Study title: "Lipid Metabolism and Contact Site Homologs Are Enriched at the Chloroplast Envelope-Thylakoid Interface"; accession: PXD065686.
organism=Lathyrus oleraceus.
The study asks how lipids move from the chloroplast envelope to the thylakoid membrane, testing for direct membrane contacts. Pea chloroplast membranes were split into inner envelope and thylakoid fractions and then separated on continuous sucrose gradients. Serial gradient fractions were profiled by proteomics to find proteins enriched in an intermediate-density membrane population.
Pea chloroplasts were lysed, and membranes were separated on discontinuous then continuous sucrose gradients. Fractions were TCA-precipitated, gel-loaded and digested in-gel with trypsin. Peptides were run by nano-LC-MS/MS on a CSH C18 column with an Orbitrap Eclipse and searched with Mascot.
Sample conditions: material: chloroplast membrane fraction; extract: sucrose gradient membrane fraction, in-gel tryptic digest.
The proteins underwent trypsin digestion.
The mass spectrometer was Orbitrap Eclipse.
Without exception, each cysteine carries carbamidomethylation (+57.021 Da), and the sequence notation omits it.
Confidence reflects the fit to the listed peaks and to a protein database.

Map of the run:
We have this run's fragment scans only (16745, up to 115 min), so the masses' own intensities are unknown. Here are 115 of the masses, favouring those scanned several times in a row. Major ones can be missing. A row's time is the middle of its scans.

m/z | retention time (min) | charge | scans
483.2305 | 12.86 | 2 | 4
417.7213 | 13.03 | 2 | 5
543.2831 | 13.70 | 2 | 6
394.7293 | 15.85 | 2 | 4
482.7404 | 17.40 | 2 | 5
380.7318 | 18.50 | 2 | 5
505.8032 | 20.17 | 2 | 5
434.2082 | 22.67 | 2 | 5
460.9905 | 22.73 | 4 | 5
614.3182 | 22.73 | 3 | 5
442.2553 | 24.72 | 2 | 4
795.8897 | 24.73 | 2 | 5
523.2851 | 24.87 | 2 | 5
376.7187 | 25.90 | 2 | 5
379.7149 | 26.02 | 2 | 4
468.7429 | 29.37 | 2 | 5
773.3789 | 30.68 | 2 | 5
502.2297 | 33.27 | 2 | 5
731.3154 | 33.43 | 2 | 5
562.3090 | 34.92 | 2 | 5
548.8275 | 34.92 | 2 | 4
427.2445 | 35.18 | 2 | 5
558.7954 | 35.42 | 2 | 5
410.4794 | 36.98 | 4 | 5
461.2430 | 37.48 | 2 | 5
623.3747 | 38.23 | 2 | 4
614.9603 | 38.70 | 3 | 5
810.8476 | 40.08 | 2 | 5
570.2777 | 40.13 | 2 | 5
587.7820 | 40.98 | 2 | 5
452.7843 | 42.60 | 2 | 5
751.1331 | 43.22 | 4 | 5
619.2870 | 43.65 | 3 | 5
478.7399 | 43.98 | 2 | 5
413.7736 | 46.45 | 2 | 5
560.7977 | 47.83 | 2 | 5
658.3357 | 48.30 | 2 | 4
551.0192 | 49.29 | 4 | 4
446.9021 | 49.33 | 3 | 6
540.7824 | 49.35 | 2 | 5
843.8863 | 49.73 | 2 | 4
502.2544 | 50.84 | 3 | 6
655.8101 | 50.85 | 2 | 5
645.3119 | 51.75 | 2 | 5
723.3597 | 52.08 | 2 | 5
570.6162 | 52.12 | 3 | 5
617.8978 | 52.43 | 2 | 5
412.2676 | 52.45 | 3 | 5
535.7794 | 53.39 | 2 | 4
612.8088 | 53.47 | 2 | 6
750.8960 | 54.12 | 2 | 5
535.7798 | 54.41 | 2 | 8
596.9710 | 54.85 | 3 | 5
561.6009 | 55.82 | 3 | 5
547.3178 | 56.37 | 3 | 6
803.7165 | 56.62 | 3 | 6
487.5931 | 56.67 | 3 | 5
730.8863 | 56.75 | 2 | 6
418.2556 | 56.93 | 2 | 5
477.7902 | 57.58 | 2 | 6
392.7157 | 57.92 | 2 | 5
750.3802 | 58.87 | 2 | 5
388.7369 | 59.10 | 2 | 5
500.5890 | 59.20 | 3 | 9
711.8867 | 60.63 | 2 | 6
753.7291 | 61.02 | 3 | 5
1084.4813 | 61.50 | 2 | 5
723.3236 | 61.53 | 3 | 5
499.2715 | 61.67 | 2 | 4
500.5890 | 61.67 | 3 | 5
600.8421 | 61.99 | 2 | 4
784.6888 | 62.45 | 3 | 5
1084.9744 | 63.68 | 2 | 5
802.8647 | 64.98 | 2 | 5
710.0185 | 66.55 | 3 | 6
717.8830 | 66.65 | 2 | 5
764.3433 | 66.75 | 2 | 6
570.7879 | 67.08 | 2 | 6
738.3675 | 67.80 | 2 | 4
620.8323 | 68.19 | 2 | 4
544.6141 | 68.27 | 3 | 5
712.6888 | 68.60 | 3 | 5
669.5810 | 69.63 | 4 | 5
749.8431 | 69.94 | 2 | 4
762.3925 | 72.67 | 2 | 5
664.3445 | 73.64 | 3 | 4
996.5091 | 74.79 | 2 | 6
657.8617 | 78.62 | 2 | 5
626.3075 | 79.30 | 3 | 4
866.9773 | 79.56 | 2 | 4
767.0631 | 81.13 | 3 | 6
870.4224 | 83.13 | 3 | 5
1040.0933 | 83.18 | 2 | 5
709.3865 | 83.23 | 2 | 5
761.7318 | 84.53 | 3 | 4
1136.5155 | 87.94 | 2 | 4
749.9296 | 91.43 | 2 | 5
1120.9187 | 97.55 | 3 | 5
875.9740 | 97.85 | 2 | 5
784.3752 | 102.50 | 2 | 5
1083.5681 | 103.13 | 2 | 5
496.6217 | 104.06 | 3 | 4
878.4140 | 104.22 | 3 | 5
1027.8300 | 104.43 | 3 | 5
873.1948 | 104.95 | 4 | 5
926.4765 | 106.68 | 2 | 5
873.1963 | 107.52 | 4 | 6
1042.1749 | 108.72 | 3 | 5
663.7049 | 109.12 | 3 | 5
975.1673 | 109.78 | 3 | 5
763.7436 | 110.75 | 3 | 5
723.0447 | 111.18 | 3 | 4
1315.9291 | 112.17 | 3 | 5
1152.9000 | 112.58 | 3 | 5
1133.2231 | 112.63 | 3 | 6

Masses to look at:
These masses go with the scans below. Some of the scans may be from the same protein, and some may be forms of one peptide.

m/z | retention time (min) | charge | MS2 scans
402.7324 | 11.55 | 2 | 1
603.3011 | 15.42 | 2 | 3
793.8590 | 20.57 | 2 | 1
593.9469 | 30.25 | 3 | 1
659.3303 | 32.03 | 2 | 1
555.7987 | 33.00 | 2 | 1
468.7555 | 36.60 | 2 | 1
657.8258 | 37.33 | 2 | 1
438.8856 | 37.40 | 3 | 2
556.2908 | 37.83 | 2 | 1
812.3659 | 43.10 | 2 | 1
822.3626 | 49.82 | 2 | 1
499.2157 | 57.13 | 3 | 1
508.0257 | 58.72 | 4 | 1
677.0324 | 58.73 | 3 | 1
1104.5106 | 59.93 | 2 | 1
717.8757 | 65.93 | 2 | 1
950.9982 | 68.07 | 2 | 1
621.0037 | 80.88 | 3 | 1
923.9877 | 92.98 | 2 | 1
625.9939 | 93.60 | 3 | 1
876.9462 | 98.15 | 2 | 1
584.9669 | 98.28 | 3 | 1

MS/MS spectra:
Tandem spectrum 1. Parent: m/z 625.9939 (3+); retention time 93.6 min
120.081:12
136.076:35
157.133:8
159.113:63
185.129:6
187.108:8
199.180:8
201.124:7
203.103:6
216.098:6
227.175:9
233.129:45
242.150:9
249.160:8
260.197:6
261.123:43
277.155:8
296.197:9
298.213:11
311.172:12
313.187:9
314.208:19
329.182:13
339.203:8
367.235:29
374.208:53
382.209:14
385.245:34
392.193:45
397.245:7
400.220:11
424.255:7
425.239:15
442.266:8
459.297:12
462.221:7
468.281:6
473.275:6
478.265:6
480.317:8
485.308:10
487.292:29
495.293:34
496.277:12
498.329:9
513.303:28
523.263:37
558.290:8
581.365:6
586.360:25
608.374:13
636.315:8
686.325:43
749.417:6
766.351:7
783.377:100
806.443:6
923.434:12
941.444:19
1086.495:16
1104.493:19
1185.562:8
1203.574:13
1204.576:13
Labelled peaks: 120.081 is immonium F | 136.076 is immonium Y | 159.113 is a2 | 187.108 is b2 | 374.208 is PYL internal | 392.193 is y6(2+) | 462.221 is y8-18(2+) | 473.275 is VPYL internal | 487.292 is PYLI internal | 523.263 is y4 | 586.360 is PYLIV internal | 686.325 is y5 | 749.417 is PYLIVY internal | 766.351 is y6-17 | 783.377 is y6 | 923.434 is y8-18 | 941.444 is y8 | 1086.495 is y9-18 | 1185.562 is y10-18 | 1203.574 is y10 | 1204.576 is y10+i
Best candidate: SVPYLIVYGTPYSNRF (prob. 90%)
From: Protease Do-like 5 (KIW84_015113, A0A9D5BPN0)

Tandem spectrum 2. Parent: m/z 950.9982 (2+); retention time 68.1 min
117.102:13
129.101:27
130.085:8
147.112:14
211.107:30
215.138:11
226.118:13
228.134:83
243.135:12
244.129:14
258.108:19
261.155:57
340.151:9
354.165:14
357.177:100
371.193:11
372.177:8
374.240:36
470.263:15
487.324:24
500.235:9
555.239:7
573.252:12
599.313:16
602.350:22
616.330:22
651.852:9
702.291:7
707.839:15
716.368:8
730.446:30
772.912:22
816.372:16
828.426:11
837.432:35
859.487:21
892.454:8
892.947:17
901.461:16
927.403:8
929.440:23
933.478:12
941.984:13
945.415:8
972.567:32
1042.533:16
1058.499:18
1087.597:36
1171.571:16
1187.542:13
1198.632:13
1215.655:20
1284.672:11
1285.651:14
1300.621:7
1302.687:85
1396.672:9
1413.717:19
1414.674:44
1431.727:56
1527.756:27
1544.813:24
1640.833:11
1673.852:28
Labelled peaks: 129.101 is y1-18 | 130.085 is y1-17 | 147.112 is y1 | 211.107 is b2-17 | 215.138 is EL-28 internal | 228.134 is b2 | 243.135 is EL internal | 244.129 is y2-17 | 258.108 is QE internal | 261.155 is y2 | 340.151 is b3-17 | 354.165 is ELE-18 internal | 357.177 is b3 | 371.193 is QEL internal | 372.177 is ELE internal | 374.240 is y3 | 470.263 is b4 | 487.324 is y4 | 500.235 is QELE internal | 602.350 is y5 | 651.852 is y11(2+) | 707.839 is b12(2+) | 716.368 is y12(2+) | 730.446 is y6 | 772.912 is y13(2+) | 828.426 is y14-18(2+) | 837.432 is y14(2+) | 859.487 is y7 | 892.454 is y15-18(2+) | 892.947 is y15-17(2+) | 901.461 is y15(2+) | 941.984 is precursor-18(2+) | 972.567 is y8 | 1087.597 is y9 | 1198.632 is y10-17 | 1215.655 is y10 | 1284.672 is y11-18 | 1285.651 is y11-17 | 1302.687 is y11 | 1413.717 is y12-18 | 1414.674 is b12 | 1431.727 is y12 | 1527.756 is b13 | 1544.813 is y13 | 1640.833 is b14 | 1673.852 is y14
Best candidate: VQELESQDLEKDILNK (prob. 99%)
From: NAD(P)H-quinone oxidoreductase subunit U, chloroplastic (KIW84_053025, A0A9D4WP75)

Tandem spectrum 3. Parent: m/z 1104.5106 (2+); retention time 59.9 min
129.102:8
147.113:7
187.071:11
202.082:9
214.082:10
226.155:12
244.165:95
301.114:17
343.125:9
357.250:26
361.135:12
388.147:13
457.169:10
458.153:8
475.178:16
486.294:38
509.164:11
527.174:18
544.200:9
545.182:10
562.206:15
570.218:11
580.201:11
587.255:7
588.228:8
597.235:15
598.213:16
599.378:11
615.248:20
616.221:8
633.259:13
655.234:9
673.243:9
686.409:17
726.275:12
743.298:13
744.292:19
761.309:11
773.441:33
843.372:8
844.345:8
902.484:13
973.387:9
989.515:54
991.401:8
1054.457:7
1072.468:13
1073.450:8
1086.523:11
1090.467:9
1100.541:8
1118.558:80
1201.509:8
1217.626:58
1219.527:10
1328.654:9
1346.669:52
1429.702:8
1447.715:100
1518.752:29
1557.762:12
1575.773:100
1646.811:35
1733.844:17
Labelled peaks: 129.102 is y1-18 | 147.113 is y1 | 187.071 is GE internal | 202.082 is NS internal | 214.082 is b3-18 | 226.155 is y2-18 | 244.165 is y2 | 301.114 is GEN internal | 343.125 is b4-18 | 357.250 is y3 | 361.135 is b4 | 388.147 is SGEN internal | 457.169 is b5-18 | 458.153 is b5-17 | 475.178 is b5 | 486.294 is y4 | 544.200 is b6-18 | 545.182 is b6-17 | 562.206 is b6 | 599.378 is y5 | 616.221 is b7-17 | 673.243 is b8-17 | 686.409 is y6 | 743.298 is b9-18 | 761.309 is b9 | 773.441 is y7 | 844.345 is b10-18 | 902.484 is y8 | 973.387 is b11-18 | 989.515 is y9 | 991.401 is b11 | 1090.467 is b12 | 1100.541 is y10-18 | 1118.558 is y10 | 1217.626 is y11 | 1328.654 is y12-18 | 1346.669 is y12 | 1429.702 is y13-18 | 1447.715 is y13 | 1518.752 is y14 | 1557.762 is y15-18 | 1575.773 is y15 | 1646.811 is y16 | 1733.844 is y17
Best candidate: SSGENSAGATEVESESSIELPK (prob. 99%)
From: NAD(P)H-quinone oxidoreductase subunit U, chloroplastic (KIW84_053025, A0A9D4WP75)

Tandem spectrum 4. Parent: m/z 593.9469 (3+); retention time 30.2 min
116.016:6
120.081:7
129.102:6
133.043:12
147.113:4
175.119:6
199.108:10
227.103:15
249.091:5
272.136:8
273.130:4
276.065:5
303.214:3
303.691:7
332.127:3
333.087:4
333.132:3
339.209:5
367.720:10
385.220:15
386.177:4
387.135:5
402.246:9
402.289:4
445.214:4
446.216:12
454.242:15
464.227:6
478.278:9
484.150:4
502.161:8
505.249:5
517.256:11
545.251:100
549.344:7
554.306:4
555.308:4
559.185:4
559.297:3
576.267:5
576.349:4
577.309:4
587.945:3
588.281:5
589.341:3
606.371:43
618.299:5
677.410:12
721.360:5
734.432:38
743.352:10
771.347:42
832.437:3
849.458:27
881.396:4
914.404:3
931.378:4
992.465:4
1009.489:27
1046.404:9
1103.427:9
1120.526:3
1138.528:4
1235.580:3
Labelled peaks: 120.081 is immonium F | 129.102 is y1-18 | 133.043 is immonium C(cam) | 147.113 is y1 | 199.108 is PE-28 internal | 227.103 is PE internal | 272.136 is b2 | 273.130 is b4(2+) | 276.065 is CD internal | 303.214 is y2 | 303.691 is y5(2+) | 333.087 is CDG internal | 339.209 is y6(2+) | 367.720 is y7(2+) | 385.220 is b3 | 386.177 is b6(2+) | 387.135 is CPE internal | 502.161 is PECD internal | 505.249 is y9(2+) | 517.256 is a4 | 545.251 is b4 | 559.185 is PECDG internal | 587.945 is precursor-18(3+) | 588.281 is precursor-18(3+)+i | 589.341 is y5-17 | 606.371 is y5 | 618.299 is y11(2+) | 677.410 is y6 | 734.432 is y7 | 743.352 is a6 | 771.347 is b6 | 832.437 is y8-17 | 849.458 is y8 | 931.378 is b7 | 992.465 is y9-17 | 1009.489 is y9 | 1046.404 is b8 | 1103.427 is b9 | 1120.526 is y10-18 | 1138.528 is y10 | 1235.580 is y11
Best candidate: RDICPECDGAGFVRK (prob. 99%)
From: Uncharacterized protein (KIW84_034425, A0A9D5B563)

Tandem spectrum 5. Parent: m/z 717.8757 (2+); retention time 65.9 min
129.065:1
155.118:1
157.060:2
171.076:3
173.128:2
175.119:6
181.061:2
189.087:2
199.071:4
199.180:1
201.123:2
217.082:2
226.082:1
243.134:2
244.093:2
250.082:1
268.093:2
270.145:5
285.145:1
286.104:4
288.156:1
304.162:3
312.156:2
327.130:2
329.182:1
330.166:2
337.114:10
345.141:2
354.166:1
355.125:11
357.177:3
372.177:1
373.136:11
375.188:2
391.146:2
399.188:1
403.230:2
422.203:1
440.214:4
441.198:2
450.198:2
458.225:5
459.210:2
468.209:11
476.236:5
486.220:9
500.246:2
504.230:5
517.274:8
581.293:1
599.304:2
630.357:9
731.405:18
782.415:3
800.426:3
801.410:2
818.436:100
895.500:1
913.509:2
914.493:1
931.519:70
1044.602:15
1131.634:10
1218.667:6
Labelled peaks: 173.128 is SL-28 internal | 175.119 is y1 | 189.087 is a2 | 199.071 is b2-18 | 201.123 is SL internal | 217.082 is b2 | 270.145 is SSL-18 internal | 286.104 is b3-18 | 288.156 is SSL internal | 304.162 is y2 | 329.182 is TLN internal | 373.136 is b4-18 | 375.188 is SSSL internal | 391.146 is b4 | 403.230 is y3 | 476.236 is a5 | 486.220 is b5-18 | 500.246 is y4-17 | 504.230 is b5 | 517.274 is y4 | 599.304 is b6-18 | 630.357 is y5 | 731.405 is y6 | 800.426 is y7-18 | 801.410 is y7-17 | 818.436 is y7 | 913.509 is y8-18 | 914.493 is y8-17 | 931.519 is y8 | 1044.602 is y9 | 1131.634 is y10 | 1218.667 is y11
Best candidate: ESSSLISTLNVER (prob. 99%)
From: NAD(P)H-quinone oxidoreductase subunit U, chloroplastic (KIW84_053025, A0A9D4WP75)

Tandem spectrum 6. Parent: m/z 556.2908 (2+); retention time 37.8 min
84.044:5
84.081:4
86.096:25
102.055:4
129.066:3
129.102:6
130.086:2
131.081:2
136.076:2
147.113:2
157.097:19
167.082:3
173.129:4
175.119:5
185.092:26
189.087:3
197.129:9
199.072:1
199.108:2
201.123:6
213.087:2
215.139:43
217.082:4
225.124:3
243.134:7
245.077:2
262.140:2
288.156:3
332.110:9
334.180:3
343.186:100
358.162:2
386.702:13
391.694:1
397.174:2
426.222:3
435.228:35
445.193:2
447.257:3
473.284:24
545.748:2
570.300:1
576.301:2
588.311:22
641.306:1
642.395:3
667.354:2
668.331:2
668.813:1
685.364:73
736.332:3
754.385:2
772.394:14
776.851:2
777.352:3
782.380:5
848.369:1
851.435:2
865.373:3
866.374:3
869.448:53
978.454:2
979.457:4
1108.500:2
Labelled peaks: 84.044 is immonium E-18 | 86.096 is immonium L/I | 102.055 is a1 | 129.066 is GA internal | 157.097 is PS-28 internal | 167.082 is PS-18 internal | 175.119 is y1 | 185.092 is PS internal | 213.087 is PN[Deamidated] internal | 215.139 is a2 | 225.124 is b2-18 | 243.134 is b2 | 343.186 is y7(2+) | 386.702 is y8(2+) | 397.174 is PSPN[Deamidated] internal | 426.222 is y9-18(2+) | 435.228 is y9(2+) | 473.284 is y5 | 588.311 is y6 | 685.364 is y7 | 754.385 is y8-18 | 772.394 is y8 | 851.435 is y9-18 | 869.448 is y9
Best candidate: EIPSPN[Deamidated]GGAIR (prob. 99%)
From: Protease Do-like 5 (KIW84_015113, A0A9D5BPN0)

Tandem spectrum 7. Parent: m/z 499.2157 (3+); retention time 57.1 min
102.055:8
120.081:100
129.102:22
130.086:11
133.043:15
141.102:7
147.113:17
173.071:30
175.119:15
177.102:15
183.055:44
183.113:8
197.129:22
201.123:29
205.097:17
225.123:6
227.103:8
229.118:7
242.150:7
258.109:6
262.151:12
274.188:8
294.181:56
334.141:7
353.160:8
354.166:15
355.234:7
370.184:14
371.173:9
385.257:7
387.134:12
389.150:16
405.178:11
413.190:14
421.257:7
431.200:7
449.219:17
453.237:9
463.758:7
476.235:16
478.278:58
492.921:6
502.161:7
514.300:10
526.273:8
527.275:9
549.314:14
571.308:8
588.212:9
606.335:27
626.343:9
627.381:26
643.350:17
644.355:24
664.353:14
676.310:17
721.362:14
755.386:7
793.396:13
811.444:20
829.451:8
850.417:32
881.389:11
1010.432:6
Labelled peaks: 102.055 is immonium E | 120.081 is immonium F | 133.043 is immonium C(cam) | 175.119 is y1 | 201.123 is a2 | 229.118 is b2 | 274.188 is y2 | 371.173 is ICP internal | 387.134 is CPE internal | 389.150 is b3 | 421.257 is y3 | 478.278 is y4 | 502.161 is PECD internal | 549.314 is y5 | 606.335 is y6 | 721.362 is y7 | 881.389 is y8 | 1010.432 is y9
Best candidate: DICPECDGAGFVR (prob. 99%)
From: Uncharacterized protein (KIW84_034425, A0A9D5B563)

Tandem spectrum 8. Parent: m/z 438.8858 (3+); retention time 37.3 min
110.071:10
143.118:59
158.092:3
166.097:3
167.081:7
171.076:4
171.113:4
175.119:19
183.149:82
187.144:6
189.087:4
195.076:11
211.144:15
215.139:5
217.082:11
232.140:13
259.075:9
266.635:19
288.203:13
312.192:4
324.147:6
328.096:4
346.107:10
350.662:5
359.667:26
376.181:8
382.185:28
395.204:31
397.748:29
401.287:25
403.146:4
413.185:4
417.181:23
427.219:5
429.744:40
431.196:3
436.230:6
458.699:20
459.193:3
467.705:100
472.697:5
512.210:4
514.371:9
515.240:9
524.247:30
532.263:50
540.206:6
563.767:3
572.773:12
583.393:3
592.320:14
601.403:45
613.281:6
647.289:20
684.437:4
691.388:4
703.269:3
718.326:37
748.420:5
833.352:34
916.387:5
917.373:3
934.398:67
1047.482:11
Labelled peaks: 110.071 is immonium H | 143.118 is a2 | 158.092 is y1-17 | 171.113 is b2 | 175.119 is y1 | 183.149 is IP-28 internal | 187.144 is IT-28 internal | 189.087 is TD-28 internal | 211.144 is IP internal | 215.139 is IT internal | 217.082 is TD internal | 232.140 is y2 | 266.635 is y4(2+) | 312.192 is PIT internal | 324.147 is y5(2+) | 350.662 is y6-18(2+) | 359.667 is y6(2+) | 382.185 is y10(3+) | 395.204 is y3 | 403.146 is TDAD internal | 417.181 is y7(2+) | 427.219 is PITD internal | 458.699 is y8-18(2+) | 459.193 is y8-17(2+) | 467.705 is y8(2+) | 515.240 is y4-17 | 524.247 is y9(2+) | 532.263 is y4 | 563.767 is y10-18(2+) | 572.773 is y10(2+) | 613.281 is PITDAD internal | 647.289 is y5 | 718.326 is y6 | 833.352 is y7 | 916.387 is y8-18 | 917.373 is y8-17 | 934.398 is y8 | 1047.482 is y9
Best candidate: GIPITDADHYGR (prob. 99%)
From: NAD(P)H-quinone oxidoreductase subunit U, chloroplastic (KIW84_053025, A0A9D4WP75)

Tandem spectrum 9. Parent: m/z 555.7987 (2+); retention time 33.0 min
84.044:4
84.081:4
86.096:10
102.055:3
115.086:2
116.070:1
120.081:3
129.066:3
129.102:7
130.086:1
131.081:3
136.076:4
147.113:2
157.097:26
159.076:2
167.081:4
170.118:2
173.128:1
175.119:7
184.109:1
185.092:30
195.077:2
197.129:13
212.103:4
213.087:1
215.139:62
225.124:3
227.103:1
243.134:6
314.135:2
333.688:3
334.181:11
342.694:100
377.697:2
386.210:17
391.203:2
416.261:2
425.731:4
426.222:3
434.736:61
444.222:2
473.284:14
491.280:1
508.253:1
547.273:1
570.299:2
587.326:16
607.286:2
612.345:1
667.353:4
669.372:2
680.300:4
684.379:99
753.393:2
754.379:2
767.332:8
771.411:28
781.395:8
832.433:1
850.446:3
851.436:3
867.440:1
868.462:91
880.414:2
Against scan 6, this peptide measures about 0.98 Da lighter. The peaks in common include that scan's b2, y1 and y5. Moved by the same mass, divided by the ion's charge: that scan's y6 to 587.326, y7 to 684.379, y7(2+) to 342.694, y8 to 771.411, y8(2+) to 386.210.
Labelled peaks: 84.044 is immonium E-18 | 86.096 is immonium L/I | 102.055 is a1 | 129.066 is GA internal | 157.097 is PS-28 internal | 167.081 is PS-18 internal | 175.119 is y1 | 184.109 is PN-28 internal | 185.092 is PS internal | 212.103 is PN internal | 215.139 is a2 | 225.124 is b2-18 | 243.134 is b2 | 334.181 is y7-17(2+) | 342.694 is y7(2+) | 377.697 is y8-17(2+) | 386.210 is y8(2+) | 416.261 is y4 | 425.731 is y9-18(2+) | 426.222 is y9-17(2+) | 434.736 is y9(2+) | 473.284 is y5 | 491.280 is y10(2+) | 570.299 is y6-17 | 587.326 is y6 | 667.353 is y7-17 | 684.379 is y7 | 754.379 is y8-17 | 771.411 is y8 | 850.446 is y9-18 | 851.436 is y9-17 | 868.462 is y9
Best candidate: EIPSPNGGAIR (prob. 99%)
From: Protease Do-like 5 (KIW84_015113, A0A9D5BPN0)

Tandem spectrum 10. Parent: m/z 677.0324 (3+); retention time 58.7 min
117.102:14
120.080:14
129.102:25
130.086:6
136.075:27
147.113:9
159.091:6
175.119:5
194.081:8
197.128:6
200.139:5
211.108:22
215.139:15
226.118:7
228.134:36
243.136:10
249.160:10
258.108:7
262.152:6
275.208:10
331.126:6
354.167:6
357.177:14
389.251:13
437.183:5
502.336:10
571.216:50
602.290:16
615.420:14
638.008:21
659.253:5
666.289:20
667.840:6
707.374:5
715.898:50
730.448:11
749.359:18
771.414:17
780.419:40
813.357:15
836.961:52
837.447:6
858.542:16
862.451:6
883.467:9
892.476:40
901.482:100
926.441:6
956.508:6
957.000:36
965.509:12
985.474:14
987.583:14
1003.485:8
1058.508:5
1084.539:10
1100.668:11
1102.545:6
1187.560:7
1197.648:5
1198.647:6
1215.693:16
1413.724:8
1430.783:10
Against scan 2, the neutral mass is about 128.09 Da heavier. The peaks in common include that scan's b2, b3 and y1. Moved by the same mass: that scan's y2 to 389.251 (y3 here), y3 to 502.336 (y4 here), y4 to 615.420 (y5 here), y5 to 730.448 (y6 here), y6 to 858.542 (y7 here).
Labelled peaks: 129.102 is y1-18 | 130.086 is y1-17 | 147.113 is y1 | 200.139 is a2 | 211.108 is b2-17 | 215.139 is EL-28 internal | 228.134 is b2 | 243.136 is EL internal | 258.108 is QE internal | 275.208 is y2 | 331.126 is SQD internal | 357.177 is b3 | 389.251 is y3 | 502.336 is y4 | 615.420 is y5 | 715.898 is y12(2+) | 730.448 is y6 | 771.414 is y13-18(2+) | 780.419 is y13(2+) | 836.961 is y14(2+) | 858.542 is y7 | 892.476 is y15-18(2+) | 901.482 is y15(2+) | 956.508 is y16-18(2+) | 957.000 is y16-17(2+) | 965.509 is y16(2+) | 987.583 is y8 | 1100.668 is y9 | 1215.693 is y10 | 1430.783 is y12
Best candidate: VQELESQDLEKDILNKK (prob. 99%)
From: NAD(P)H-quinone oxidoreductase subunit U, chloroplastic (KIW84_053025, A0A9D4WP75)

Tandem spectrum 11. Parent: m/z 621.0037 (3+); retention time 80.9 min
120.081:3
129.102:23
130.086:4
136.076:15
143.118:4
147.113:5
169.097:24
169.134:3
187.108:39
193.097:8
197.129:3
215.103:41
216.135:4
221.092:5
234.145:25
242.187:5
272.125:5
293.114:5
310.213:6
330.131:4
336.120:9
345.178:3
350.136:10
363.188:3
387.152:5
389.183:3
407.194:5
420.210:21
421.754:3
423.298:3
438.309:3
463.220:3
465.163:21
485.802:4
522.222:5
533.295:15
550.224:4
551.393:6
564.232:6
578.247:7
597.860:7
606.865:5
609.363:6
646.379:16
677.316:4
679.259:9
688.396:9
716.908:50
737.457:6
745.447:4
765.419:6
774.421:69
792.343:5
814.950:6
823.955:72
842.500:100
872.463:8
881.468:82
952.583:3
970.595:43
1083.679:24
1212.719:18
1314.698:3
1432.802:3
Labelled peaks: 129.102 is y1-18 | 130.086 is y1-17 | 136.076 is immonium Y | 147.113 is y1 | 169.134 is PV-28 internal | 187.108 is a2 | 193.097 is GY-28 internal | 197.129 is PV internal | 215.103 is b2 | 216.135 is y2-18 | 221.092 is GY internal | 234.145 is y2 | 242.187 is IK internal | 272.125 is VDG internal | 293.114 is YE internal | 310.213 is PVL internal | 330.131 is DVD internal | 336.120 is DGY internal | 345.178 is y3-18 | 350.136 is GYE internal | 363.188 is y3 | 387.152 is DVDG internal | 420.210 is y4 | 421.754 is y8(2+) | 423.298 is PVLL internal | 438.309 is IKPV internal | 463.220 is GYEI internal | 465.163 is DGYE internal | 485.802 is y9(2+) | 533.295 is y5 | 597.860 is y11-18(2+) | 606.865 is y11(2+) | 609.363 is PVLLGE internal | 646.379 is y6 | 688.396 is y12(2+) | 716.908 is y13(2+) | 745.447 is y7 | 765.419 is y14-18(2+) | 774.421 is y14(2+) | 814.950 is y15-18(2+) | 823.955 is y15(2+) | 842.500 is y8 | 872.463 is y16-18(2+) | 881.468 is y16(2+) | 952.583 is y9-18 | 970.595 is y9 | 1083.679 is y10 | 1212.719 is y11 | 1432.802 is y13
Best candidate: VDVDGYEIKPVLLGESK (prob. 99%)
From: Protease Do-like 5 (KIW84_015113, A0A9D5BPN0)

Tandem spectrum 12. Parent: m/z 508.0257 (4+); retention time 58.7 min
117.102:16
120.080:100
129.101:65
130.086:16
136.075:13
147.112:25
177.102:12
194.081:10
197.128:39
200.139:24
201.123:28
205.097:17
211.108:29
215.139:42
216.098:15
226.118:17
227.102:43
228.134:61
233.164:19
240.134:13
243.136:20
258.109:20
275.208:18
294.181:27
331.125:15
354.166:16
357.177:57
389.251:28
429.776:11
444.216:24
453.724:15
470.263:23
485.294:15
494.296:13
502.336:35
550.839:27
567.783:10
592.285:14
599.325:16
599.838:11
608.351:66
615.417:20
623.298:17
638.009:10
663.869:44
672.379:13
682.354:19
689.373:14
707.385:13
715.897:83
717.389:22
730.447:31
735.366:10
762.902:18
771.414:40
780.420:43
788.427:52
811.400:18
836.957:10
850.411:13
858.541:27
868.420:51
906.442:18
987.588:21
Same neutral mass as scan 10, at another charge and at about the same time. The peaks in common include that scan's y4, y5, y6, y7, y8, y12(2+), y13(2+) and y14(2+).
Labelled peaks: 129.101 is y1-18 | 130.086 is y1-17 | 147.112 is y1 | 200.139 is a2 | 211.108 is b2-17 | 215.139 is EL-28 internal | 216.098 is SQ internal | 228.134 is b2 | 243.136 is EL internal | 258.109 is QE internal | 275.208 is y2 | 331.125 is SQD internal | 357.177 is b3 | 389.251 is y3 | 429.776 is y7(2+) | 470.263 is b4 | 485.294 is y8-18(2+) | 494.296 is y8(2+) | 502.336 is y4 | 550.839 is y9(2+) | 599.838 is y10-17(2+) | 608.351 is y10(2+) | 615.417 is y5 | 663.869 is y11-17(2+) | 672.379 is y11(2+) | 707.385 is y12-17(2+) | 715.897 is y12(2+) | 730.447 is y6 | 771.414 is y13-18(2+) | 780.420 is y13(2+) | 836.957 is y14(2+) | 858.541 is y7 | 987.588 is y8
Best candidate: VQELESQDLEKDILNKK (prob. 99%)
From: NAD(P)H-quinone oxidoreductase subunit U, chloroplastic (KIW84_053025, A0A9D4WP75)

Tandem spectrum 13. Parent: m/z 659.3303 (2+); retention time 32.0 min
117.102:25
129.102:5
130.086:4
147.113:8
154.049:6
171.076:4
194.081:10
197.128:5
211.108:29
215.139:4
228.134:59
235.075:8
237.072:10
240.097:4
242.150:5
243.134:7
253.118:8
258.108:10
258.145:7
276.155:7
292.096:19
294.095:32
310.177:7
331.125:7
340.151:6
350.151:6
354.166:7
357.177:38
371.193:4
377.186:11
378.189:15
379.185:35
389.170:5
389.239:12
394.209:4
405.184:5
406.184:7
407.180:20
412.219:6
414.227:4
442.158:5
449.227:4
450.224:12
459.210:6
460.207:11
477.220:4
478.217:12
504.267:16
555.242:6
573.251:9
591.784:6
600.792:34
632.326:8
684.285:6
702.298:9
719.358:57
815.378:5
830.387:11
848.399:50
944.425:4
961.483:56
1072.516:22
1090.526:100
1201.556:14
Relative to scan 2, the neutral mass is about 583.34 Da lighter. The peaks in common include scan 2's b2, b3 and y1. Moved by the same mass: that scan's y7 to 276.155 (y2 here), y8 to 389.239 (y3 here), y9 to 504.267 (y4 here), y10 to 632.326 (y5 here), y11 to 719.358 (y6 here).
Labelled peaks: 129.102 is y1-18 | 130.086 is y1-17 | 147.113 is y1 | 211.108 is b2-17 | 215.139 is EL-28 internal | 228.134 is b2 | 240.097 is QE-18 internal | 243.134 is EL internal | 258.108 is QE internal | 258.145 is y2-18 | 276.155 is y2 | 331.125 is SQD internal | 340.151 is b3-17 | 357.177 is b3 | 371.193 is QEL internal | 389.239 is y3 | 459.210 is ELES internal | 504.267 is y4 | 600.792 is y10-18(2+) | 632.326 is y5 | 719.358 is y6 | 830.387 is y7-18 | 848.399 is y7 | 961.483 is y8 | 1072.516 is y9-18 | 1090.526 is y9 | 1201.556 is y10-17
Best candidate: VQELESQDLEK (prob. 99%)
From: NAD(P)H-quinone oxidoreductase subunit U, chloroplastic (KIW84_053025, A0A9D4WP75)

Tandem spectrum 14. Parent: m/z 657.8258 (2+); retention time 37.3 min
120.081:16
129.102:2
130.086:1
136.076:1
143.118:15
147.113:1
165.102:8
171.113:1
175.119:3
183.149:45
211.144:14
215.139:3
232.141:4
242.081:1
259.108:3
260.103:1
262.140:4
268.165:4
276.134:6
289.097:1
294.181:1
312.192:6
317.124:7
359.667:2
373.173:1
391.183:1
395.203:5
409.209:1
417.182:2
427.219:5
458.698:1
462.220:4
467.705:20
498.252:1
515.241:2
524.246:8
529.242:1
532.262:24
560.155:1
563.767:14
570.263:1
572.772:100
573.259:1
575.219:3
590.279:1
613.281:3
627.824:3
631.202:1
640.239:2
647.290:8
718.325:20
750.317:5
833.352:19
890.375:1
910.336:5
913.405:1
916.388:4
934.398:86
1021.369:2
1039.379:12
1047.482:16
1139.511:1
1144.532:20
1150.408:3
The same neutral mass as scan 8, in a different charge state and at about the same time. Recurring here: scan 8's y6(2+), y7, y7(2+), y8, y8(2+), y9, y9(2+) and y10(2+).
Labelled peaks: 136.076 is immonium Y | 143.118 is a2 | 171.113 is b2 | 175.119 is y1 | 183.149 is IP-28 internal | 211.144 is IP internal | 215.139 is IT internal | 232.141 is y2 | 268.165 is b3 | 294.181 is PIT-18 internal | 312.192 is PIT internal | 359.667 is y6(2+) | 395.203 is y3 | 417.182 is y7(2+) | 427.219 is PITD internal | 458.698 is y8-18(2+) | 467.705 is y8(2+) | 498.252 is PITDA internal | 515.241 is y4-17 | 524.246 is y9(2+) | 532.262 is y4 | 563.767 is y10-18(2+) | 572.772 is y10(2+) | 613.281 is PITDAD internal | 647.290 is y5 | 718.325 is y6 | 833.352 is y7 | 916.388 is y8-18 | 934.398 is y8 | 1047.482 is y9 | 1144.532 is y10
Best candidate: GIPITDADHYGR (prob. 99%)
From: NAD(P)H-quinone oxidoreductase subunit U, chloroplastic (KIW84_053025, A0A9D4WP75)

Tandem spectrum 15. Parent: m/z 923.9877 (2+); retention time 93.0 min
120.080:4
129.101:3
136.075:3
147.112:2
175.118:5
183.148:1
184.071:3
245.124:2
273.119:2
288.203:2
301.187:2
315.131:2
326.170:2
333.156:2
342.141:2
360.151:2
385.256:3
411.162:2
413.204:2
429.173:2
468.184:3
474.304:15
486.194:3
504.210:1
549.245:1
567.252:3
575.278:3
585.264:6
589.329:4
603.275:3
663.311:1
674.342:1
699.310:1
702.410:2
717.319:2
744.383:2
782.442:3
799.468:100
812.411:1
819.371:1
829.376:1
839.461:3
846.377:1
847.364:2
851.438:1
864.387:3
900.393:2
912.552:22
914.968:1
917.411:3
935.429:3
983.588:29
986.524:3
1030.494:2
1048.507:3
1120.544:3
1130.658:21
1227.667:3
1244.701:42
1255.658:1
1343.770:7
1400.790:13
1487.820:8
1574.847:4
Labelled peaks: 120.080 is immonium F | 175.118 is y1 | 184.071 is b3-18 | 245.124 is a4 | 273.119 is b4 | 288.203 is y2 | 326.170 is PID internal | 333.156 is NFA internal | 342.141 is b5-18 | 360.151 is b5 | 413.204 is PIDS internal | 429.173 is b6-18 | 474.304 is y4 | 486.194 is b7-18 | 504.210 is b7 | 575.278 is a8 | 585.264 is b8-18 | 589.329 is y5 | 603.275 is b8 | 699.310 is b9-18 | 702.410 is y6 | 717.319 is b9 | 782.442 is y7-17 | 799.468 is y7 | 846.377 is b10-18 | 847.364 is b10-17 | 864.387 is b10 | 912.552 is y8 | 917.411 is b11-18 | 935.429 is b11 | 983.588 is y9 | 1030.494 is b12-18 | 1048.507 is b12 | 1130.658 is y10 | 1227.667 is y11-17 | 1244.701 is y11 | 1343.770 is y12 | 1400.790 is y13 | 1487.820 is y14 | 1574.847 is y15
Best candidate: GSGASSGVNFAIPIDSVIR (prob. 99%)
From: Protease Do-like 5 (KIW84_015113, A0A9D5BPN0)

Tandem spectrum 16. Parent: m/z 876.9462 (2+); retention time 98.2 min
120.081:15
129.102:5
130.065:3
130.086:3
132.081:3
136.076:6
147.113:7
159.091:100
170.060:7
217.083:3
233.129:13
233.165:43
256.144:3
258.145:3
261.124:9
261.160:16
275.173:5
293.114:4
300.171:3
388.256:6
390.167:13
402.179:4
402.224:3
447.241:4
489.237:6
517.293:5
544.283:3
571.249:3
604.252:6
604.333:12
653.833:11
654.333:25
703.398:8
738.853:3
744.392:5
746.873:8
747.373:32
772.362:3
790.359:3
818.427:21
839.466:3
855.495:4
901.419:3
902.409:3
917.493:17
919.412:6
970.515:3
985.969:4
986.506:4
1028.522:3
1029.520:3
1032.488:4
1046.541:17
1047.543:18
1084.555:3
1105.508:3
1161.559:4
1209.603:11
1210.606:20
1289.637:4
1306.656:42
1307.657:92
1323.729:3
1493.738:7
Labelled peaks: 120.081 is immonium F | 129.102 is y1-18 | 130.086 is y1-17 | 136.076 is immonium Y | 147.113 is y1 | 159.091 is immonium W | 217.083 is SE internal | 233.129 is PY-28 internal | 233.165 is a2 | 258.145 is y2-17 | 261.124 is PY internal | 261.160 is b2 | 275.173 is y2 | 293.114 is YE internal | 300.171 is IW internal | 388.256 is y3 | 390.167 is PYE internal | 447.241 is b3 | 489.237 is PYEV internal | 517.293 is y4 | 604.333 is y5 | 653.833 is y11(2+) | 703.398 is y6 | 746.873 is y12(2+) | 818.427 is y7 | 917.493 is y8 | 1028.522 is y9-18 | 1029.520 is y9-17 | 1032.488 is b8-18 | 1046.541 is y9 | 1047.543 is y9+i | 1209.603 is y10 | 1289.637 is y11-17 | 1306.656 is y11
Best candidate: FIWPYEVDVSELQK (prob. 99%)
From: NAD(P)H-quinone oxidoreductase subunit U, chloroplastic (KIW84_053025, A0A9D4WP75)

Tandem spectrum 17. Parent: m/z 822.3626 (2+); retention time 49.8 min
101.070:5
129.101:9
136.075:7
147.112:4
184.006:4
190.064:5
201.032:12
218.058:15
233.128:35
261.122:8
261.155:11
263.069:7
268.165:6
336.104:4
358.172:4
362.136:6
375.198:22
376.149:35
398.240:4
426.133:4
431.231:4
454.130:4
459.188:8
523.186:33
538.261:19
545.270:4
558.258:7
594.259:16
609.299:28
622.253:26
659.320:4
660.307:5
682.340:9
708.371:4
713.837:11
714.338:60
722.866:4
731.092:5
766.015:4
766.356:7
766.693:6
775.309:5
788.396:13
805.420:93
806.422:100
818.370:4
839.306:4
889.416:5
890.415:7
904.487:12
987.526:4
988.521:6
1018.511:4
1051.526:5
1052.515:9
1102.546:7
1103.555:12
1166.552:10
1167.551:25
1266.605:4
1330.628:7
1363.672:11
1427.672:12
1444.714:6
Labelled peaks: 129.101 is y1-18 | 136.075 is immonium Y | 147.112 is y1 | 190.064 is a2 | 218.058 is b2 | 261.155 is y2 | 268.165 is PVA internal | 358.172 is y3-17 | 362.136 is DM[Oxidation]V internal | 375.198 is y3 | 376.149 is PYD internal | 426.133 is YDM[Oxidation] internal | 431.231 is PVAY internal | 459.188 is DM[Oxidation]VP internal | 523.186 is PYDM[Oxidation] internal | 538.261 is y4 | 545.270 is PVAYN internal | 609.299 is y5 | 622.253 is PYDM[Oxidation]V internal | 708.371 is y6 | 713.837 is y12(2+) | 775.309 is b7-64 | 788.396 is y7-17 | 805.420 is y7 | 839.306 is b7 | 904.487 is y8 | 987.526 is y9-64 | 1051.526 is y9 | 1102.546 is y10-64 | 1166.552 is y10
Best candidate: GCPYDM[Oxidation]VPVAYNNK (prob. 99%)
From: NAD(P)H-quinone oxidoreductase subunit U, chloroplastic (KIW84_053025, A0A9D4WP75)

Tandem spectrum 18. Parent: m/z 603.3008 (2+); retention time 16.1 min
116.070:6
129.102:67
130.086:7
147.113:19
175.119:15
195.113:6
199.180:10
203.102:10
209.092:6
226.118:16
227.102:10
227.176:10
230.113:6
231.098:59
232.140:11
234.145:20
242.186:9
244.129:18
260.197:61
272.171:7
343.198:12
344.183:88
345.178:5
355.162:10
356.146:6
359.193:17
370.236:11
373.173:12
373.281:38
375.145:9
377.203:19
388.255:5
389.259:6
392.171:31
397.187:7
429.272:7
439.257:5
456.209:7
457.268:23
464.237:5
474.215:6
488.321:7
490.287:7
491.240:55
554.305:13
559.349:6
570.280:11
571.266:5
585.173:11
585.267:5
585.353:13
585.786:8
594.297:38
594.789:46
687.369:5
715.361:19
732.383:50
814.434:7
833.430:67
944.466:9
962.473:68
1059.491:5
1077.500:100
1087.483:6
Labelled peaks: 175.119 is y1 | 203.102 is Q[Deamidated]T-28 internal | 226.118 is b2-18 | 227.102 is b2-17 | 230.113 is TQ internal | 231.098 is Q[Deamidated]T internal | 232.140 is y2 | 244.129 is b2 | 343.198 is TQI internal | 345.178 is a3 | 355.162 is b3-18 | 356.146 is b3-17 | 373.173 is b3 | 375.145 is y3-17 | 392.171 is y3 | 456.209 is b4-18 | 474.215 is b4 | 491.240 is y4 | 594.297 is precursor-18(2+) | 594.789 is precursor-17(2+) | 687.369 is a6 | 715.361 is b6 | 732.383 is y6 | 814.434 is b7 | 833.430 is y7 | 944.466 is y8-18 | 962.473 is y8 | 1059.491 is y9-18 | 1077.500 is y9
Best candidate: KDQ[Deamidated]TQIVCGR (prob. 99%)
From: Uncharacterized protein (KIW84_034425, A0A9D5B563)

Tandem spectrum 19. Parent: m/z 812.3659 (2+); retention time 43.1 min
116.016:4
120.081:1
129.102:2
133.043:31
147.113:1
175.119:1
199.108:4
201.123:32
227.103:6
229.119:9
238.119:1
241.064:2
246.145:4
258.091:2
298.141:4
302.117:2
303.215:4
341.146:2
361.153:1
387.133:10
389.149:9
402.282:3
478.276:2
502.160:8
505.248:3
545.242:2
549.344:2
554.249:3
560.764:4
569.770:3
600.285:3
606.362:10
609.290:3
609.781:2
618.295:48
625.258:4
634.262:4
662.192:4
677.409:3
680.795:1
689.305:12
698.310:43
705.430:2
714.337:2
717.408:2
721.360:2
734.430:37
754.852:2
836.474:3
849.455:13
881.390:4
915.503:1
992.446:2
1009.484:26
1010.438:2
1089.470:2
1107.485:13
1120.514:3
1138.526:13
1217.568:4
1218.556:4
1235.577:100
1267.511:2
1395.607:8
Compared with scan 7, the neutral mass is about 128.09 Da heavier. Recurring here: scan 7's b2 and b3. Shifted by that mass: that scan's y1 to 303.215 (y2 here), y2 to 402.282 (y3 here), y3 to 549.344 (y4 here), y5 to 677.409 (y6 here), y6 to 734.430 (y7 here).
Labelled peaks: 120.081 is immonium F | 129.102 is y1-18 | 133.043 is immonium C(cam) | 147.113 is y1 | 199.108 is PE-28 internal | 201.123 is a2 | 227.103 is PE internal | 229.119 is b2 | 258.091 is CP internal | 303.215 is y2 | 361.153 is a3 | 387.133 is CPE internal | 389.149 is b3 | 402.282 is y3 | 502.160 is PECD internal | 505.248 is y9(2+) | 549.344 is y4 | 560.764 is y10-18(2+) | 569.770 is y10(2+) | 609.290 is y11-18(2+) | 609.781 is y11-17(2+) | 618.295 is y11(2+) | 677.409 is y6 | 689.305 is y12-18(2+) | 698.310 is y12(2+) | 717.408 is y7-17 | 734.430 is y7 | 754.852 is y13(2+) | 849.455 is y8 | 1009.484 is y9 | 1120.514 is y10-18 | 1138.526 is y10 | 1217.568 is y11-18 | 1218.556 is y11-17 | 1235.577 is y11 | 1395.607 is y12
Best candidate: DICPECDGAGFVRK (prob. 99%)
From: Uncharacterized protein (KIW84_034425, A0A9D5B563)

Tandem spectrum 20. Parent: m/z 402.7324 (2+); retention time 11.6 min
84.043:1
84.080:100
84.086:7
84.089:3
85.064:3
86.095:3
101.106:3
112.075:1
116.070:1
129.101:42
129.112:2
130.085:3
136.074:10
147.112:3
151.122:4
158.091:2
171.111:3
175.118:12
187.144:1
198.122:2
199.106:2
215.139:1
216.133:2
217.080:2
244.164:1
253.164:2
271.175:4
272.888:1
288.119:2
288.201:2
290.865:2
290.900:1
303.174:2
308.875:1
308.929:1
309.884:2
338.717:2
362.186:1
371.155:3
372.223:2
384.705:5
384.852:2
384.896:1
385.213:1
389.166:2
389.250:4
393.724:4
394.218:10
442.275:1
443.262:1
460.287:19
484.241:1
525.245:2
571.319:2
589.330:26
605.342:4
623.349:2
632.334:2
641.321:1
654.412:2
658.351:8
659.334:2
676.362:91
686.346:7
Labelled peaks: 84.043 is immonium E-18 | 84.080 is immonium K-17 | 86.095 is immonium L/I | 101.106 is a1 | 129.112 is immonium R | 158.091 is y1-17 | 175.118 is y1 | 187.144 is TL-28 internal | 198.122 is b2-18 | 199.106 is b2-17 | 215.139 is TL internal | 216.133 is b2 | 217.080 is SE internal | 271.175 is y2-17 | 288.119 is SEA internal | 288.201 is y2 | 372.223 is y3-17 | 389.166 is SEAT internal | 389.250 is y3 | 393.724 is precursor-18(2+) | 394.218 is precursor-17(2+) | 442.275 is y4-18 | 443.262 is y4-17 | 460.287 is y4 | 571.319 is y5-18 | 589.330 is y5 | 658.351 is y6-18 | 659.334 is y6-17 | 676.362 is y6
Best candidate: KSEATLR (prob. 99%)
From: Uncharacterized protein (KIW84_034425, A0A9D5B563)

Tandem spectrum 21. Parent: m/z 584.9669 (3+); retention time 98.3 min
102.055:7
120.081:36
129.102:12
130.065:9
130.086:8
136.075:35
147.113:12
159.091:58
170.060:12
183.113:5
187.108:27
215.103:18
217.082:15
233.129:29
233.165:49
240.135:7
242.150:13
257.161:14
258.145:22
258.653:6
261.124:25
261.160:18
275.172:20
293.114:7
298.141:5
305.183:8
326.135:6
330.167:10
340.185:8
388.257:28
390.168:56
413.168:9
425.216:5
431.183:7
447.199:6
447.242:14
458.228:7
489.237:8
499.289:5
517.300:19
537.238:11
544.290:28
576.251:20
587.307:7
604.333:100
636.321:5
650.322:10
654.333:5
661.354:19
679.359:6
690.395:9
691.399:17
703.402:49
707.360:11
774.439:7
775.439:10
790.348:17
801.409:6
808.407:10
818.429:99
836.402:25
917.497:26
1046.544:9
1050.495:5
The same neutral mass as scan 16, in a different charge state and at about the same time. Shared peaks include that scan's y2, y3, y4, y5, y6, y7, y8 and y9.
Labelled peaks: 102.055 is immonium E | 120.081 is immonium F | 129.102 is y1-18 | 130.086 is y1-17 | 136.075 is immonium Y | 147.113 is y1 | 159.091 is immonium W | 187.108 is VS internal | 215.103 is VD internal | 217.082 is SE internal | 233.129 is PY-28 internal | 233.165 is a2 | 242.150 is LQ internal | 257.161 is y2-18 | 258.145 is y2-17 | 261.124 is PY internal | 261.160 is b2 | 275.172 is y2 | 293.114 is YE internal | 330.167 is SEL internal | 388.257 is y3 | 390.168 is PYE internal | 447.242 is b3 | 458.228 is SELQ internal | 489.237 is PYEV internal | 499.289 is y4-18 | 517.300 is y4 | 544.290 is b4 | 576.251 is WPYE internal | 587.307 is y5-17 | 604.333 is y5 | 679.359 is a5 | 703.402 is y6 | 707.360 is b5 | 801.409 is y7-17 | 808.407 is a6 | 818.429 is y7 | 836.402 is b6 | 917.497 is y8 | 1046.544 is y9 | 1050.495 is b8
Best candidate: FIWPYEVDVSELQK (prob. 99%)
From: NAD(P)H-quinone oxidoreductase subunit U, chloroplastic (KIW84_053025, A0A9D4WP75)

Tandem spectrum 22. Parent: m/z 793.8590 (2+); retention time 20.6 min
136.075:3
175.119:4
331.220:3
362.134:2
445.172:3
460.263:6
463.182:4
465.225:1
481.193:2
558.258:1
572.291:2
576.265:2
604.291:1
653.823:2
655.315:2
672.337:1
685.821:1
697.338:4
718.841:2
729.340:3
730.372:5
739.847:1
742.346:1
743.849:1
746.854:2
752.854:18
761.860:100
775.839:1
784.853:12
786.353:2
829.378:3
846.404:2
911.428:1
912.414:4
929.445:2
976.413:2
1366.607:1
Labelled peaks: 136.075 is immonium Y | 175.119 is y1 | 331.220 is y2 | 362.134 is b3-18 | 460.263 is y3 | 463.182 is b4-18 | 481.193 is b4 | 558.258 is y4-17 | 572.291 is y10-64(2+) | 576.265 is b5-18 | 604.291 is y10(2+) | 653.823 is y11-64(2+) | 655.315 is y5-17 | 672.337 is y5 | 685.821 is y11(2+) | 697.338 is y12-64(2+) | 729.340 is y12(2+) | 742.346 is y6-17 | 761.860 is precursor-64(2+) | 784.853 is precursor-18(2+) | 829.378 is y7-17 | 846.404 is y7 | 929.445 is y8-64 | 976.413 is y8-17
Best candidate: ESYTIM[Oxidation]SSPDERR (prob. 99%)
From: NAD(P)H-quinone oxidoreductase subunit U, chloroplastic (KIW84_053025, A0A9D4WP75)

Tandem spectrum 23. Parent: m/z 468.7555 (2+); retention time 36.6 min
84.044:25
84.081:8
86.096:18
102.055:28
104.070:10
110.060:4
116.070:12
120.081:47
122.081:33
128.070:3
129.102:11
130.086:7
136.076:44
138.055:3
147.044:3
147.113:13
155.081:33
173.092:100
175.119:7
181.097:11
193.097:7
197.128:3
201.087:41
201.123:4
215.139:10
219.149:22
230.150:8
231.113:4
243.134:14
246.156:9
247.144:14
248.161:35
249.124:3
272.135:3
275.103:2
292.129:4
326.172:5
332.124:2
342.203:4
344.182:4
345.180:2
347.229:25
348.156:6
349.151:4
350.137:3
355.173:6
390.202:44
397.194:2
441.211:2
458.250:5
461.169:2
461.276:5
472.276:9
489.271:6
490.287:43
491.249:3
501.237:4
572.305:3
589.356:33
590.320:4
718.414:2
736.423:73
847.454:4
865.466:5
Labelled peaks: 84.044 is immonium E-18 | 84.081 is immonium K-17 | 86.096 is immonium L/I | 102.055 is immonium E | 120.081 is immonium F | 129.102 is y1-18 | 130.086 is y1-17 | 147.113 is y1 | 173.092 is a2 | 201.087 is b2 | 201.123 is LS internal | 215.139 is IE-28 internal | 243.134 is IE internal | 347.229 is y3 | 348.156 is b3 | 390.202 is EFI internal | 589.356 is y5 | 718.414 is y6-18 | 736.423 is y6 | 847.454 is y7-18 | 865.466 is y7
Best candidate: AEFIELSK (prob. 75%) / something unlisted (prob. 25%)
From: 3-ketoacyl-CoA synthase (KIW84_015439, A0A9D5BR55), if the peptide is right

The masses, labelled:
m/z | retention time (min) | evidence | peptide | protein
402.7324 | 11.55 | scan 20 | KSEATLR | Uncharacterized protein (A0A9D5B563)
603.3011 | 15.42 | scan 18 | KDQ[Deamidated]TQIVCGR | Uncharacterized protein (A0A9D5B563)
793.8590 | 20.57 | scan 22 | ESYTIM[Oxidation]SSPDERR | NAD(P)H-quinone oxidoreductase subunit U, chloroplastic (A0A9D4WP75)
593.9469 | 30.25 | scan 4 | RDICPECDGAGFVRK | Uncharacterized protein (A0A9D5B563)
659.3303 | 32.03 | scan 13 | VQELESQDLEK | NAD(P)H-quinone oxidoreductase subunit U, chloroplastic (A0A9D4WP75)
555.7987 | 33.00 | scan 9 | EIPSPNGGAIR | Protease Do-like 5 (A0A9D5BPN0)
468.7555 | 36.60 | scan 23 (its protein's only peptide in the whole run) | AEFIELSK (uncertain) | 3-ketoacyl-CoA synthase (A0A9D5BR55), if the peptide is right (rests on one peptide)
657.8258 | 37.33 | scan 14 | GIPITDADHYGR | NAD(P)H-quinone oxidoreductase subunit U, chloroplastic (A0A9D4WP75)
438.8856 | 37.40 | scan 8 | GIPITDADHYGR | NAD(P)H-quinone oxidoreductase subunit U, chloroplastic (A0A9D4WP75)
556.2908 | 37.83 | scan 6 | EIPSPN[Deamidated]GGAIR | Protease Do-like 5 (A0A9D5BPN0)
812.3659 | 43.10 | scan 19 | DICPECDGAGFVRK | Uncharacterized protein (A0A9D5B563)
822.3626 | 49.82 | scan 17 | GCPYDM[Oxidation]VPVAYNNK | NAD(P)H-quinone oxidoreductase subunit U, chloroplastic (A0A9D4WP75)
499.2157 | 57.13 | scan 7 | DICPECDGAGFVR | Uncharacterized protein (A0A9D5B563)
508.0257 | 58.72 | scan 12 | VQELESQDLEKDILNKK | NAD(P)H-quinone oxidoreductase subunit U, chloroplastic (A0A9D4WP75)
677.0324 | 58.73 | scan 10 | VQELESQDLEKDILNKK | NAD(P)H-quinone oxidoreductase subunit U, chloroplastic (A0A9D4WP75)
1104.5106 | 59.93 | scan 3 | SSGENSAGATEVESESSIELPK | NAD(P)H-quinone oxidoreductase subunit U, chloroplastic (A0A9D4WP75)
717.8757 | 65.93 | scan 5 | ESSSLISTLNVER | NAD(P)H-quinone oxidoreductase subunit U, chloroplastic (A0A9D4WP75)
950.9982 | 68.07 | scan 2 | VQELESQDLEKDILNK | NAD(P)H-quinone oxidoreductase subunit U, chloroplastic (A0A9D4WP75)
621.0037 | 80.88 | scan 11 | VDVDGYEIKPVLLGESK | Protease Do-like 5 (A0A9D5BPN0)
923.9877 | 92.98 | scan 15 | GSGASSGVNFAIPIDSVIR | Protease Do-like 5 (A0A9D5BPN0)
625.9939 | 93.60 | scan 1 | SVPYLIVYGTPYSNRF | Protease Do-like 5 (A0A9D5BPN0)
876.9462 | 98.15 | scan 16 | FIWPYEVDVSELQK | NAD(P)H-quinone oxidoreductase subunit U, chloroplastic (A0A9D4WP75)
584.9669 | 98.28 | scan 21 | FIWPYEVDVSELQK | NAD(P)H-quinone oxidoreductase subunit U, chloroplastic (A0A9D4WP75)

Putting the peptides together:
- Scans 1, 6, 9, 11 and 15: 4 peptides of Protease Do-like 5 (KIW84_015113, A0A9D5BPN0). These scans cover residues 182-198, 230-240 and 277-311 of its 311 residues.
- Scans 2, 3, 5, 8, 10, 12, 13, 14, 16, 17, 21 and 22: 9 peptides of NAD(P)H-quinone oxidoreductase subunit U, chloroplastic (KIW84_053025, A0A9D4WP75). These scans cover residues 47-81, 85-96, 102-132, 138-150 and 165-178 of its 215 residues.
- Scans 4, 7, 18, 19 and 20: 5 peptides of Uncharacterized protein (KIW84_034425, A0A9D5B563). These scans cover residues 110-130 and 136-145 of its 158 residues.